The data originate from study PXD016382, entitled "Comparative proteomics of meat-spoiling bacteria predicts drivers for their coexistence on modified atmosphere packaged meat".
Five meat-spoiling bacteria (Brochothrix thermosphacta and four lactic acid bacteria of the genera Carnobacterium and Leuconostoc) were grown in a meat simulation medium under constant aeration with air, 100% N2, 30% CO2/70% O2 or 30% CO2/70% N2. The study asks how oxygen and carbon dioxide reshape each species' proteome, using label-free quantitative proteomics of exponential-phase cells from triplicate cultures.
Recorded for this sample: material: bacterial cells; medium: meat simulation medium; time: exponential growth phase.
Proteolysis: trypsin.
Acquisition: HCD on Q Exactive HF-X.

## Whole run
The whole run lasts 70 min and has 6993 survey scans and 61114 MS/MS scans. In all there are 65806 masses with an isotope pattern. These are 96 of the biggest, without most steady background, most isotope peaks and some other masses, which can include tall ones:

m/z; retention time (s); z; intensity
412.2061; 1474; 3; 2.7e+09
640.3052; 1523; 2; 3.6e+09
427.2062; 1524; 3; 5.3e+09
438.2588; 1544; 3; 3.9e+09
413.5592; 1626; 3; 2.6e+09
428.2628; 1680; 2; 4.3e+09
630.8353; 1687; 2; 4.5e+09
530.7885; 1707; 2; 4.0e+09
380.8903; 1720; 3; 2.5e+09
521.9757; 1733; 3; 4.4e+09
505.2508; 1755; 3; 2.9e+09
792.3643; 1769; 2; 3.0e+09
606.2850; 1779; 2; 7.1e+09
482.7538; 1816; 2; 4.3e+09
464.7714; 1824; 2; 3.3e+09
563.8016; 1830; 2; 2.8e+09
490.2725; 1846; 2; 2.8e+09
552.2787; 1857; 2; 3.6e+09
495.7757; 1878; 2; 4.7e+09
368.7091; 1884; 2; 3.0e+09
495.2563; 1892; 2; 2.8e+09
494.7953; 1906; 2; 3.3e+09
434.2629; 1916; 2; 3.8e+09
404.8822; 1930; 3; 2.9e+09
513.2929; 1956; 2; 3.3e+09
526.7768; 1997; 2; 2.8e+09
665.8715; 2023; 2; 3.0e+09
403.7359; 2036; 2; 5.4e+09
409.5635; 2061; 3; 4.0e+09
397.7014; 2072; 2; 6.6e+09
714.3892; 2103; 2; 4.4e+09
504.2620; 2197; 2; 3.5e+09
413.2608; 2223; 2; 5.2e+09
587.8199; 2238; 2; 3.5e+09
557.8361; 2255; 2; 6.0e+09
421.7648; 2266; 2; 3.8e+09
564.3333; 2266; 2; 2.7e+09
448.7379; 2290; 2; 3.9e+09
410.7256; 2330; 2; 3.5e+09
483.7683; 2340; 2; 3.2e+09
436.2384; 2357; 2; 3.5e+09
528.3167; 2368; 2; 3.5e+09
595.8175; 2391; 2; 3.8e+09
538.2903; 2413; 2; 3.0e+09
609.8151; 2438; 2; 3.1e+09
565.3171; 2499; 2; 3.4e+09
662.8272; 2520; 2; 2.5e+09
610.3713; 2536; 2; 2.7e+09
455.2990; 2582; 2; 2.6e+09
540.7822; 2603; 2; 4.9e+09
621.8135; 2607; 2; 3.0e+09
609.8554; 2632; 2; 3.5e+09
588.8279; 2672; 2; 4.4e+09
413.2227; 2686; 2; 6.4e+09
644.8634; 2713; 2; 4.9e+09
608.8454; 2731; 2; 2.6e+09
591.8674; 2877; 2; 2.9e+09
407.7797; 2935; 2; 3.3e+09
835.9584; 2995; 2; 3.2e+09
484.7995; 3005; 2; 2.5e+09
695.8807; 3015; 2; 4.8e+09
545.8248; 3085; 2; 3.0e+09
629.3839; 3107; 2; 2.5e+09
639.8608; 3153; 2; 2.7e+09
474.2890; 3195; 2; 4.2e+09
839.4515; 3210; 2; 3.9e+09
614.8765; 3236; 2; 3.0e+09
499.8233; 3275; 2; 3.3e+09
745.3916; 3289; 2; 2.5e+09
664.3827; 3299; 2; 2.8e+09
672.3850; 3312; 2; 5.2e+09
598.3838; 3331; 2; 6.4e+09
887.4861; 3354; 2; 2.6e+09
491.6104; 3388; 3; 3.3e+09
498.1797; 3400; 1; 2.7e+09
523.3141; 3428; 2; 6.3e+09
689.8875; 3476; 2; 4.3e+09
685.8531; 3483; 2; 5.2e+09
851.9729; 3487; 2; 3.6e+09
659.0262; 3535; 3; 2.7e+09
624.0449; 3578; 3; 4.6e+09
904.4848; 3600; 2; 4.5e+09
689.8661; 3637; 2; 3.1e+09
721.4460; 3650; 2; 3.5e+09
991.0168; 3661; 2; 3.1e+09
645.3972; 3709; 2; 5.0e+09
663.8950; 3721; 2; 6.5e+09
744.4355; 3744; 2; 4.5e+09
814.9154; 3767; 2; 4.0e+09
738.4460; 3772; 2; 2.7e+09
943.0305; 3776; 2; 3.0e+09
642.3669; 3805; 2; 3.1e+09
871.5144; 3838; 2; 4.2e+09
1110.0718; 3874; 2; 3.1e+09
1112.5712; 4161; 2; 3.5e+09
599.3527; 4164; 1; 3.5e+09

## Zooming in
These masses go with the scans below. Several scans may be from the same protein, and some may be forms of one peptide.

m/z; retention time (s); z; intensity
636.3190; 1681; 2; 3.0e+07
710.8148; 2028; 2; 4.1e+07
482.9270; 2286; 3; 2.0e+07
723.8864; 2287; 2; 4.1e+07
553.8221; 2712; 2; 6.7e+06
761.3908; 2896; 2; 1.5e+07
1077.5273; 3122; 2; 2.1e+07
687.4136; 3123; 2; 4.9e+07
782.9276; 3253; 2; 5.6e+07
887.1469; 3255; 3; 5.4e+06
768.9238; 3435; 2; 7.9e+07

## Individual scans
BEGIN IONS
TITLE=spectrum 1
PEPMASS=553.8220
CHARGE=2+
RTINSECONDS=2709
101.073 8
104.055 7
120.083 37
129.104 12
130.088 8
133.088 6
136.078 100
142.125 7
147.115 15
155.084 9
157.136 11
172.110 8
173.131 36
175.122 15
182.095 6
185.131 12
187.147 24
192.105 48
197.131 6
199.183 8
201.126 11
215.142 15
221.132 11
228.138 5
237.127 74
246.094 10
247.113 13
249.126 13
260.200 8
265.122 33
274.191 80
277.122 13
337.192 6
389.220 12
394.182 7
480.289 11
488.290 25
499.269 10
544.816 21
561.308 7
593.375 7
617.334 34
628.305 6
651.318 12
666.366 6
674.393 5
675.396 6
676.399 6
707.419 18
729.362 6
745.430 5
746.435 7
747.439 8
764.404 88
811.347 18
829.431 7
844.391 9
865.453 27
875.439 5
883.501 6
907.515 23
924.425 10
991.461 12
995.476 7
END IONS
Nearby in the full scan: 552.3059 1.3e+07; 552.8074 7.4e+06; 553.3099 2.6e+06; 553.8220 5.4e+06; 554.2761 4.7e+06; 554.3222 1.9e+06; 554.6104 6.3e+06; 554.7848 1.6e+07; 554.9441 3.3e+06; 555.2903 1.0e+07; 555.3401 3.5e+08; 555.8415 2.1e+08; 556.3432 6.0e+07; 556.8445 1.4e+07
Peptide: QASINLGYIK
Confidence: 99%
From: DUF2207 domain-containing protein (CKN69_09655, A0A7Z8CX30)
Annotated peaks: {"immonium Y": 136.078, "parent-H2O++": 544.816, "y6+": 707.419, "y1+": 147.115, "y1-H2O+": 129.104, "y4+": 480.289, "y1-NH3+": 130.088, "a2+": 172.110, "a1+": 101.073, "y2+": 260.200, "y5+": 593.375, "b8-H2O+": 829.431, "b7-H2O+": 666.366, "b2-H2O+": 182.095}

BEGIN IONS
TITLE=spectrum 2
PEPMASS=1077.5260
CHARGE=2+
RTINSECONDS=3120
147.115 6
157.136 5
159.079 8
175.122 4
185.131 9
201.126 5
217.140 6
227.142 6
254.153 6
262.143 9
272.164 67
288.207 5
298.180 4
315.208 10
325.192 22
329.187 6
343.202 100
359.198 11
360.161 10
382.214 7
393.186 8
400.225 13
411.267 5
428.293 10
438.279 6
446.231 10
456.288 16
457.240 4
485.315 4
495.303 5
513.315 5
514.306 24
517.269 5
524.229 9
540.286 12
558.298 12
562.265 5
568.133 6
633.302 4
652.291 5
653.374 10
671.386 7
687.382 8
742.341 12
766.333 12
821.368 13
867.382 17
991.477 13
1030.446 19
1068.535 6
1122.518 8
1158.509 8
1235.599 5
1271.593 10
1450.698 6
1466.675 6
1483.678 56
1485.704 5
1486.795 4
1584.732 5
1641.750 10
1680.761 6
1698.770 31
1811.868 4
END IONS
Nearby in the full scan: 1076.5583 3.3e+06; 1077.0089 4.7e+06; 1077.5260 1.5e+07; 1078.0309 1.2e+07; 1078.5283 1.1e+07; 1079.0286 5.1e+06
Peptide: SALAIGGTPDLQYTNQMMDK
Confidence: 99%
From: ABC transporter permease (CKN69_05960, A0A5F0MUJ3)
Annotated peaks: {"b4+": 343.202, "b3+": 272.164, "y12+": 1483.678, "y15+": 1698.770, "b4-H2O+": 325.192, "y8+": 1030.446, "y7+": 867.382, "b5+": 456.288, "y12++": 742.341, "y6+": 766.333, "b8-H2O+": 653.374, "y14+": 1641.750, "a5+": 428.293, "a4+": 315.208, "y10+": 1271.593, "internal AL": 185.131, "y4+": 524.229, "y2+": 262.143, "y3+": 393.186, "y9+": 1158.509, "b2+": 159.079, "b8+": 671.386, "b3-H2O+": 254.153, "b5-H2O+": 438.279, "y15-H2O+": 1680.761, "y1+": 147.115, "internal IGGT": 329.187, "y13+": 1584.732, "b6+": 513.315, "y5+": 652.291, "internal AL-CO": 157.136, "b6-H2O+": 495.303, "y16+": 1811.868, "a6+": 485.315}
Looks chimeric with: MIDVNNFENM[+15.9949]QIGLASPDK (2+, m/z 1076.52): y3+ 359.198, b3+ 360.161, y4+ 446.231, y5+ 517.269, y7+ 687.382

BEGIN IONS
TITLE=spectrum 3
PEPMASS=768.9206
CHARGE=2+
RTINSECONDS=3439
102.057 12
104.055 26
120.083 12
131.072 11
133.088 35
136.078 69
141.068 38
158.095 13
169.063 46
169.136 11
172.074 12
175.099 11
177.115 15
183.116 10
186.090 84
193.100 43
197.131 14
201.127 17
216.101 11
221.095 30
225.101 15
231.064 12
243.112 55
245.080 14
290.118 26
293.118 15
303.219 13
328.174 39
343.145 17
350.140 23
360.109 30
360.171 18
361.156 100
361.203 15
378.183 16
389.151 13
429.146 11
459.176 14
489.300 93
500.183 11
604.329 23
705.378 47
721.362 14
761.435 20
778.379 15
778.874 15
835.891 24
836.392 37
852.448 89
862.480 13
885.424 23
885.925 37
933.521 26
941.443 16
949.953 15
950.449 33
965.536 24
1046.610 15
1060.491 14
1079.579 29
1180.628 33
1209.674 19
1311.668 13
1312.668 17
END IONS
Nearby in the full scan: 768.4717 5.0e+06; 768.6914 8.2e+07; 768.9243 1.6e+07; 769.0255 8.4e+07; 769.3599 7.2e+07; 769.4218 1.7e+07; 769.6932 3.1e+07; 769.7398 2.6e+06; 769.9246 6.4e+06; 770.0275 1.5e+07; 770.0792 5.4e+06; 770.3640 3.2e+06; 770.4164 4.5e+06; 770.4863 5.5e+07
Peptide: MPVYLATPLTTMAK
Confidence: 90%
From: ABC transporter permease (CKN69_05960, A0A5F0MUJ3)
Annotated peaks: {"immonium Y": 136.078, "b3+": 328.174, "immonium M": 104.055, "y9+": 933.521, "b5+": 604.329, "y7+": 761.435, "y11+": 1209.674, "y2-NH3+": 201.127, "y10+": 1046.610, "y8+": 862.480}

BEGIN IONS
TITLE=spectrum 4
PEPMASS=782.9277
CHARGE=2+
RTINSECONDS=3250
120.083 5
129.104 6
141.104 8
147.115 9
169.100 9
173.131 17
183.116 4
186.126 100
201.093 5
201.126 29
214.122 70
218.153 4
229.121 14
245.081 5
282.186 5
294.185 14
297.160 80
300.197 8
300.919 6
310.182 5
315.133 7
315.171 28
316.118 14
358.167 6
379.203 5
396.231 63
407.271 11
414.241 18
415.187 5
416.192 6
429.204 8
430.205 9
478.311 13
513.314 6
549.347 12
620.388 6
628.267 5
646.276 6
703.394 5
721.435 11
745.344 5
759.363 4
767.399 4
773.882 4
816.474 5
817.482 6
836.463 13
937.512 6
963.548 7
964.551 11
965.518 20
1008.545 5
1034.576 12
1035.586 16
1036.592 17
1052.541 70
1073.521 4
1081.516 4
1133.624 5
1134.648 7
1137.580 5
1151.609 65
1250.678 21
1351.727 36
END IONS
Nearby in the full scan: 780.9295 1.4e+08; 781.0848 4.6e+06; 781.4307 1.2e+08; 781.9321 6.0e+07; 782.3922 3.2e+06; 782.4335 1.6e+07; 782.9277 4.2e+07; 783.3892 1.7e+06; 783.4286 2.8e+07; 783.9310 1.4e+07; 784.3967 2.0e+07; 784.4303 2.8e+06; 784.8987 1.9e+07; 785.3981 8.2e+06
Peptide: NVTVVSEDTAAALFK
Confidence: 99%
From: ABC transporter permease (CKN69_05960, A0A5F0MUJ3)
Annotated peaks: {"a2+": 186.126, "b3-H2O+": 297.160, "y10+": 1052.541, "b2+": 214.122, "y11+": 1151.609, "b4-H2O+": 396.231, "y13+": 1351.727, "internal VT": 201.126, "b3+": 315.171, "y12+": 1250.678, "b4+": 414.241, "internal VT-CO": 173.131, "y2+": 294.185, "y8+": 836.463, "y4+": 478.311, "y5+": 549.347, "y7+": 721.435, "y3+": 407.271, "y1+": 147.115, "internal VTV": 300.197, "b5+": 513.314, "y6+": 620.388, "y1-H2O+": 129.104, "immonium F": 120.083, "internal VTV-H2O": 282.186, "internal ED": 245.081, "internal VT-H2O": 183.116}

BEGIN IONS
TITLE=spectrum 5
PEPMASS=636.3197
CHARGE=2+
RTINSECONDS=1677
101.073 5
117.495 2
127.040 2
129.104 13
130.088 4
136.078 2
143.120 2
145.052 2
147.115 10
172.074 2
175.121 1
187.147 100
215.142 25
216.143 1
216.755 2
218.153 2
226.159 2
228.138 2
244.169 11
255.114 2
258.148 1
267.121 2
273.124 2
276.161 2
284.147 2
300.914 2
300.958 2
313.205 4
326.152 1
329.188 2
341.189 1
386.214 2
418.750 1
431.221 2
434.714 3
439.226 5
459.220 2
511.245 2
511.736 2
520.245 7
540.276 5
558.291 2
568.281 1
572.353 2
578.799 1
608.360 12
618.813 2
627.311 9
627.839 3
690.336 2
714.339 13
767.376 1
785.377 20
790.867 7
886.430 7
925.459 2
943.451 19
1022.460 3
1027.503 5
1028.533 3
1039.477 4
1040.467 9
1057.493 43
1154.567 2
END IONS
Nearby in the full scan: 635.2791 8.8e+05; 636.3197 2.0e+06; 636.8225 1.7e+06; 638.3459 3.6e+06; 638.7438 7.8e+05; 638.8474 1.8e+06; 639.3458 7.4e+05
Peptide: TLNGTASSTYEK
Confidence: 99%
From: ABC transporter permease (CKN69_05960, A0A5F0MUJ3)
Annotated peaks: {"a2+": 187.147, "y10+": 1057.493, "b2+": 215.142, "y7+": 785.377, "y9+": 943.451, "y6+": 714.339, "y1-H2O+": 129.104, "y1+": 147.115, "y10-NH3+": 1040.467, "y5+": 627.311, "y8+": 886.430, "y10-H2O++": 520.245, "y3+": 439.226, "y4+": 540.276, "y1-NH3+": 130.088, "y10-H2O+": 1039.477, "y8-H2O++": 434.714, "internal LN": 228.138, "b3+": 329.188, "y2+": 276.161, "internal NGT-H2O": 255.114, "internal NG": 172.074, "internal NGT": 273.124, "immonium Y": 136.078, "b4+": 386.214, "b6+": 558.291, "b2+ 13C": 216.143, "y2-H2O+": 258.148, "y7-H2O+": 767.376}

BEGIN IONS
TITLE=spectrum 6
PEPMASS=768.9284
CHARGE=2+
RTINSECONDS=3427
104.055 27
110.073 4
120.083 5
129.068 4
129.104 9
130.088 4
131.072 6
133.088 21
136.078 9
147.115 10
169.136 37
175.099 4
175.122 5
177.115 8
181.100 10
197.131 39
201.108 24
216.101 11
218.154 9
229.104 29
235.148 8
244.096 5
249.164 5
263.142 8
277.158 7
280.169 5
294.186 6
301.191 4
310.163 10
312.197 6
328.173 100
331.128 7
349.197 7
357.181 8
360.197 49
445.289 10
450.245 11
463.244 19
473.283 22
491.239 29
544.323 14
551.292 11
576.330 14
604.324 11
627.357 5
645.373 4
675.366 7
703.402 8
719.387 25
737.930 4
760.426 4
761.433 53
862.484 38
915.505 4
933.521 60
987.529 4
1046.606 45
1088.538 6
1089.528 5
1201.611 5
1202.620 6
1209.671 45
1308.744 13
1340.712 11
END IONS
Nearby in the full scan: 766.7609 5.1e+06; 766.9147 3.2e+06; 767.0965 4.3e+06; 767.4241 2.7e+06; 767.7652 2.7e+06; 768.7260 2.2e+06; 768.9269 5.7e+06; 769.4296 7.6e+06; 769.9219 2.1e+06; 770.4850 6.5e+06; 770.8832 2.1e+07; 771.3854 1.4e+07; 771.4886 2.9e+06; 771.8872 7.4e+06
Same precursor as scan 3 and at about the same time. Shared peaks include that scan's b3+, b5+, y7+, y8+, y9+, y10+ and y11+.
Peptide: MPVYLATPLTTMAK
Confidence: 90%
From: ABC transporter permease (CKN69_05960, A0A5F0MUJ3)
Annotated peaks: {"b3+": 328.173, "y9+": 933.521, "y7+": 761.433, "internal PVY": 360.197, "y10+": 1046.606, "y11+": 1209.671, "internal PV": 197.131, "y8+": 862.484, "internal PV-CO": 169.136, "b2+": 229.104, "b4+": 491.239, "immonium M": 104.055, "a2+": 201.108, "internal PVYL": 473.283, "a4+": 463.244, "internal PVYLA": 544.323, "a5+": 576.330, "y12+": 1308.744, "b5+": 604.324, "y5+": 551.292, "y4+": 450.245, "y1+": 147.115, "b3-H2O+": 310.163, "y1-H2O+": 129.104, "y2+": 218.154, "immonium Y": 136.078, "internal VY": 263.142, "internal VY-CO": 235.148, "y13++": 703.402, "internal YL": 277.158, "y3+": 349.197, "b6+": 675.366, "internal TPL-H2O": 294.186, "internal TPL": 312.197, "internal YL-CO": 249.164, "y9-H2O+": 915.505, "internal PVYLAT": 645.373, "y1-NH3+": 130.088}

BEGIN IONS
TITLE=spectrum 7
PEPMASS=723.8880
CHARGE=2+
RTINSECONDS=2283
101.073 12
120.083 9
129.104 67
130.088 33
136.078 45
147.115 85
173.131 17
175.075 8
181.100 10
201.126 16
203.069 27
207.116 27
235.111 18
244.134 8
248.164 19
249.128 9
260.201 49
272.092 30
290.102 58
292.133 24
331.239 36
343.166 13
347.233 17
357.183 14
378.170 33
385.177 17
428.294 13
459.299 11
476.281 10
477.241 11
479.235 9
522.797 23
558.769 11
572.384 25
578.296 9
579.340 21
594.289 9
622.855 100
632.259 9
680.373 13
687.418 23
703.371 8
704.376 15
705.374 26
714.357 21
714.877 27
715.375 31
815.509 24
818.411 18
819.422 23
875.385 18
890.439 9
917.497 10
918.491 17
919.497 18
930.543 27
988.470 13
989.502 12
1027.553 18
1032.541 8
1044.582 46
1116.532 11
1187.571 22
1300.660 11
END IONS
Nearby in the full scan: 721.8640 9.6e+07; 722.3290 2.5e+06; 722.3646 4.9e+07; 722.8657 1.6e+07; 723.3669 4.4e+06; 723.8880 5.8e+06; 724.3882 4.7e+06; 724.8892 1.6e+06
Peptide: SDSLNDKDLQALK
Confidence: 99%
From: ABC transporter permease (CKN69_05960, A0A5F0MUJ3)
Annotated peaks: {"y11++": 622.855, "y1+": 147.115, "y1-H2O+": 129.104, "b3+": 290.102, "y2+": 260.201, "y9+": 1044.582, "y3+": 331.239, "y1-NH3+": 130.088, "parent-NH3++": 715.375, "b3-H2O+": 272.092, "b2+": 203.069, "y8+": 930.543, "parent-H2O++": 714.877, "y5+": 572.384, "y7+": 815.509, "y9++": 522.797, "y6+": 687.418, "b11+": 1187.571, "y10++": 579.340, "y9-NH3+": 1027.553, "b8+": 875.385, "b4-H2O+": 385.177, "internal SL-CO": 173.131, "internal SL": 201.126, "internal DLQ": 357.183, "y12++": 680.373, "b9+": 988.470, "internal LND": 343.166, "immonium Q": 101.073, "b12+": 1300.660, "b10+": 1116.532, "y4+": 459.299, "b10++": 558.769, "b6+": 632.259, "b11++": 594.289, "internal DK": 244.134, "a2+": 175.075}

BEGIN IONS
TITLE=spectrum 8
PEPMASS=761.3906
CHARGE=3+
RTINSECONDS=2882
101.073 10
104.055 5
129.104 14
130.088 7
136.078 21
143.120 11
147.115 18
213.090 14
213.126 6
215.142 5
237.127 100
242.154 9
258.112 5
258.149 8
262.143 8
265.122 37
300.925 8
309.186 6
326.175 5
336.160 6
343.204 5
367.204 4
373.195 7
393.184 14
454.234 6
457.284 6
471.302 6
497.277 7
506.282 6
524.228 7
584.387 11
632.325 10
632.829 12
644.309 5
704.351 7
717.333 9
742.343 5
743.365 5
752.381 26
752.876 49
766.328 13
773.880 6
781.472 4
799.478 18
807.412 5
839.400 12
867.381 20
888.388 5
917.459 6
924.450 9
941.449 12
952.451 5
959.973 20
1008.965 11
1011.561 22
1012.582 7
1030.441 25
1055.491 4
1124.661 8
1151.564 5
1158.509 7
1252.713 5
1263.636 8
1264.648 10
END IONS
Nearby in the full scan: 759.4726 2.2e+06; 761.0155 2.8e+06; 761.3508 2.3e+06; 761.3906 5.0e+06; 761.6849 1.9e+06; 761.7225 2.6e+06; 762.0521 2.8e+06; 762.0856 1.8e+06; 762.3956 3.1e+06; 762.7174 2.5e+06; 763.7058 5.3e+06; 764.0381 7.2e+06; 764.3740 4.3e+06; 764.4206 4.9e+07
Against scan 2, this peptide measures about 128.11 Da heavier. Shared peaks include that scan's y2+, y3+, y4+, y6+, y7+, y8+, y9+ and y12++. Shifted by that mass: that scan's b5+ to 584.387 (b6+ here).
Peptide: KSALAIGGTPDLQYTNQMMDK
Confidence: 99%
From: ABC transporter permease (CKN69_05960, A0A5F0MUJ3)
Annotated peaks: {"y8+": 1030.441, "b11+": 1011.561, "immonium Y": 136.078, "y7+": 867.381, "b9+": 799.478, "y1+": 147.115, "y1-H2O+": 129.104, "y3+": 393.184, "y6+": 766.328, "b6+": 584.387, "immonium Q": 101.073, "internal AIG": 242.154, "y2+": 262.143, "y1-NH3+": 130.088, "y9+": 1158.509, "y4+": 524.228, "b11-H2O++": 497.277, "b5+": 471.302, "b11++": 506.282, "internal PDLQ": 454.234, "y12++": 742.343, "immonium M": 104.055, "b13+": 1252.713, "internal SALA": 343.204, "internal PDL": 326.175, "b9-H2O+": 781.472}

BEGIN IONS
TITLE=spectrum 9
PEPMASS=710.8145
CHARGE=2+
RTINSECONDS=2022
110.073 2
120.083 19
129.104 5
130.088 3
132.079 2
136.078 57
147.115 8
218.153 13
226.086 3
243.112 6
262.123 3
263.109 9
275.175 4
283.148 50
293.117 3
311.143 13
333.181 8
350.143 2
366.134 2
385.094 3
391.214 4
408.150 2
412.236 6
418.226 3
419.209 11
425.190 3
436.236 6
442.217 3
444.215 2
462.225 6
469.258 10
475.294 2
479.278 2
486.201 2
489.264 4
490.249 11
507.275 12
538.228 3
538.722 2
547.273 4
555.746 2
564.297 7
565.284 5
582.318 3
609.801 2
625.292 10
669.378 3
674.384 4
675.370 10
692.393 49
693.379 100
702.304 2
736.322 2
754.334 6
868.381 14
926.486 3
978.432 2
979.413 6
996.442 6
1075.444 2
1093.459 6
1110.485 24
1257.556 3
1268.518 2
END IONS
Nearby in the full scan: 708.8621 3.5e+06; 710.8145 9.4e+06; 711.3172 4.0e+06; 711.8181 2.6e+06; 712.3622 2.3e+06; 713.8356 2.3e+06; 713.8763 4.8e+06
Peptide: YFNQNEYEDAK
Confidence: 99%
From: ABC transporter permease (CKN69_05960, A0A5F0MUJ3)
Annotated peaks: {"immonium Y": 136.078, "a2+": 283.148, "y9+": 1110.485, "immonium F": 120.083, "y7+": 868.381, "b2+": 311.143, "y2+": 218.153, "y5+": 625.292, "y1+": 147.115, "y3+": 333.181, "y8+": 996.442, "y9-NH3+": 1093.459, "y4+": 462.225, "y6+": 754.334, "y8-NH3+": 979.413, "internal NQ": 243.112, "y1-H2O+": 129.104, "y10+": 1257.556, "y1-NH3+": 130.088, "internal FN": 262.123, "b3+": 425.190, "internal EY": 293.117, "y9++": 555.746, "parent-NH3++": 702.304, "y8-H2O+": 978.432, "y4-H2O+": 444.215, "y6-H2O+": 736.322, "internal NQNE": 486.201}

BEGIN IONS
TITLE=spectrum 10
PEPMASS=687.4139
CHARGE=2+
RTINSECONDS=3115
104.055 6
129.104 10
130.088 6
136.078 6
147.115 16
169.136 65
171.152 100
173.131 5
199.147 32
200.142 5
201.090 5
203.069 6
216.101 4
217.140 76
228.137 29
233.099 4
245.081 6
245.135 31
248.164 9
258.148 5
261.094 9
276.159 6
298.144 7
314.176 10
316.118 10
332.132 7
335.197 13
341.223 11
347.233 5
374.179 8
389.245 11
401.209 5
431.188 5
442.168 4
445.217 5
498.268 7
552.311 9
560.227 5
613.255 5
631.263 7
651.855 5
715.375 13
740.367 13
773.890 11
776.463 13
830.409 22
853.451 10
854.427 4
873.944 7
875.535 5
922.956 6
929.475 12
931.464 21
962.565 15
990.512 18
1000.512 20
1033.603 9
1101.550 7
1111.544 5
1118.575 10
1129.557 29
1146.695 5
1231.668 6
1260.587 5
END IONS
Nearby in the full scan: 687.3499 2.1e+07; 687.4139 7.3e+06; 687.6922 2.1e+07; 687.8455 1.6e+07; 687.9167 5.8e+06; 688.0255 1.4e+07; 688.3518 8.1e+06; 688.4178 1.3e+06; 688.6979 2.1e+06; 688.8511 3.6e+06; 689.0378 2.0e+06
Peptide: INLASVGGTTISLK
Confidence: 90%
From: ABC transporter permease (CKN69_05960, A0A5F0MUJ3)
Annotated peaks: {"b2+": 228.137, "y1+": 147.115, "y10+": 962.565, "y8+": 776.463, "b3+": 341.223, "y1-H2O+": 129.104, "y11+": 1033.603, "y1-NH3+": 130.088, "y9+": 875.535, "y3+": 347.233, "a2+": 200.142, "y12+": 1146.695}
Looks chimeric with: LMEAVDYYLEK (2+, m/z 687.35): b2+ 245.135, y2+ 276.159, b3+ 374.179, y3+ 389.245, b4+ 445.217, y4+ 552.311, y5+ 715.375, y6+ 830.409, y7+ 929.475, y8+ 1000.512, y9+ 1129.557

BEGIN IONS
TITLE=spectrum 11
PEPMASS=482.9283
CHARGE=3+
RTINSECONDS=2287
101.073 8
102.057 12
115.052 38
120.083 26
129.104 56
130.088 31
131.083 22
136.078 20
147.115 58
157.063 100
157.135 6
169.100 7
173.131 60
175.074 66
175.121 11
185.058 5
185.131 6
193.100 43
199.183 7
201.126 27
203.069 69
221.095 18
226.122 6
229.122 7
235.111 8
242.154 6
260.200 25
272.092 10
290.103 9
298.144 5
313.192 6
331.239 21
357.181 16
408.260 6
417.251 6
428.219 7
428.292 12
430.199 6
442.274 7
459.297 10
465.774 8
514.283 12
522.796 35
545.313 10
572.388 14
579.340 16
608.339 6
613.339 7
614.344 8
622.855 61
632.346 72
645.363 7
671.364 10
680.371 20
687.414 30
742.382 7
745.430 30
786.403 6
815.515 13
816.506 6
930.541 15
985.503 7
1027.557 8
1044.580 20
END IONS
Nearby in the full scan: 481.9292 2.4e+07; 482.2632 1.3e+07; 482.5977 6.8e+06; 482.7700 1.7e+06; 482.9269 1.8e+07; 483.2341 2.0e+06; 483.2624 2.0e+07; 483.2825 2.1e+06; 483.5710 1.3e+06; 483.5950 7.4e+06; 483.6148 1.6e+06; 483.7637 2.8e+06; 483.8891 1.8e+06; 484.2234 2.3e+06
Same neutral mass as scan 7, at another charge and at about the same time. Recurring here: that scan's y6+, y7+, y8+, y9+, y9++, y10++, y11++ and y12++.
Peptide: SDSLNDKDLQALK
Confidence: 99%
From: ABC transporter permease (CKN69_05960, A0A5F0MUJ3)
Annotated peaks: {"b2+": 203.069, "a2+": 175.074, "y11++": 622.855, "internal SL-CO": 173.131, "y1+": 147.115, "y1-H2O+": 129.104, "y9++": 522.796, "y1-NH3+": 130.088, "y6+": 687.414, "internal SL": 201.126, "y2+": 260.200, "y3+": 331.239, "y9+": 1044.580, "y12++": 680.371, "y10++": 579.340, "internal DLQ": 357.181, "y8+": 930.541, "y5+": 572.388, "y7+": 815.515, "y9-NH3++": 514.283, "y4+": 459.297, "b3-H2O+": 272.092, "y12-H2O++": 671.364, "b3+": 290.103, "y11-NH3++": 614.344, "y9-NH3+": 1027.557, "y8++": 465.774, "immonium Q": 101.073, "internal DL": 229.122, "y4-NH3+": 442.274, "internal DLQA": 428.219, "internal AL": 185.131, "internal LQ": 242.154, "y7++": 408.260, "internal AL-CO": 157.135, "internal LQA": 313.192, "internal DSLN": 430.199, "b2-H2O+": 185.058}

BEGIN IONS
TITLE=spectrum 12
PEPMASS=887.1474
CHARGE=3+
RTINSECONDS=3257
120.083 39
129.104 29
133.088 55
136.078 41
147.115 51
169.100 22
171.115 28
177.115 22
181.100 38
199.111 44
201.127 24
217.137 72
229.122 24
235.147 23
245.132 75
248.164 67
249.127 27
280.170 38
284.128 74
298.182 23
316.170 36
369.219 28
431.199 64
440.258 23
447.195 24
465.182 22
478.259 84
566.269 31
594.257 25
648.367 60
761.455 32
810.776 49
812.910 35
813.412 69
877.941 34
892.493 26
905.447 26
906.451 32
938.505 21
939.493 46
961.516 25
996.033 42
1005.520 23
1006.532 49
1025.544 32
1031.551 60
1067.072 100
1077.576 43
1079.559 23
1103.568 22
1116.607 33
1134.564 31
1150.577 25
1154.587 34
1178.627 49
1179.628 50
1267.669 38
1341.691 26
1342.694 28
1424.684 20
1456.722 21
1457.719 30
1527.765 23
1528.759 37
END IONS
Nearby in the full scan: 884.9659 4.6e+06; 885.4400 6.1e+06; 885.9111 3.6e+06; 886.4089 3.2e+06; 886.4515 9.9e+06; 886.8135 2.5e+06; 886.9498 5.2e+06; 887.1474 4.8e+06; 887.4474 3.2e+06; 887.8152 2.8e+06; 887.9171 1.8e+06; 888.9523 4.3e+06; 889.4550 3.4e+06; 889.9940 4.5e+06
Peptide: LDPTVAAINSVTVQVASKDDIESASK selected as M+1
Confidence: 90%
From: ABC transporter permease (CKN69_05960, A0A5F0MUJ3)
Annotated peaks: {"y21++": 1067.072, "y20++": 1031.551, "y1+": 147.115, "y24+++": 810.776, "y18++": 939.493, "y19++": 996.033, "y22++": 1116.607, "y1-H2O+": 129.104, "y11+": 1150.577, "a2+": 201.127, "b2+": 229.122, "a3+": 298.182}

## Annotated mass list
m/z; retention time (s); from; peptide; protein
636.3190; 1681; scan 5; TLNGTASSTYEK; ABC transporter permease (A0A5F0MUJ3)
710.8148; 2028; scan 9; YFNQNEYEDAK; ABC transporter permease (A0A5F0MUJ3)
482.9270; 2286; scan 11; SDSLNDKDLQALK; ABC transporter permease (A0A5F0MUJ3)
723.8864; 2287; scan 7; SDSLNDKDLQALK; ABC transporter permease (A0A5F0MUJ3)
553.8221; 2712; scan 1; QASINLGYIK; DUF2207 domain-containing protein (A0A7Z8CX30)
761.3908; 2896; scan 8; KSALAIGGTPDLQYTNQMMDK; ABC transporter permease (A0A5F0MUJ3)
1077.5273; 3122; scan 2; SALAIGGTPDLQYTNQMMDK; ABC transporter permease (A0A5F0MUJ3)
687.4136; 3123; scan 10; INLASVGGTTISLK; ABC transporter permease (A0A5F0MUJ3)
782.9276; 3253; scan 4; NVTVVSEDTAAALFK; ABC transporter permease (A0A5F0MUJ3)
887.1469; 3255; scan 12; LDPTVAAINSVTVQVASKDDIESASK selected as M+1; ABC transporter permease (A0A5F0MUJ3)
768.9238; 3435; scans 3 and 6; MPVYLATPLTTMAK; ABC transporter permease (A0A5F0MUJ3)

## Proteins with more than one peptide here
- Scans 2, 3, 4, 5, 6, 7, 8, 9, 10, 11 and 12: 9 peptides of ABC transporter permease (CKN69_05960, A0A5F0MUJ3). These scans cover residues 72-84, 98-130, 137-162, 172-185 and 206-245 of its 408 residues.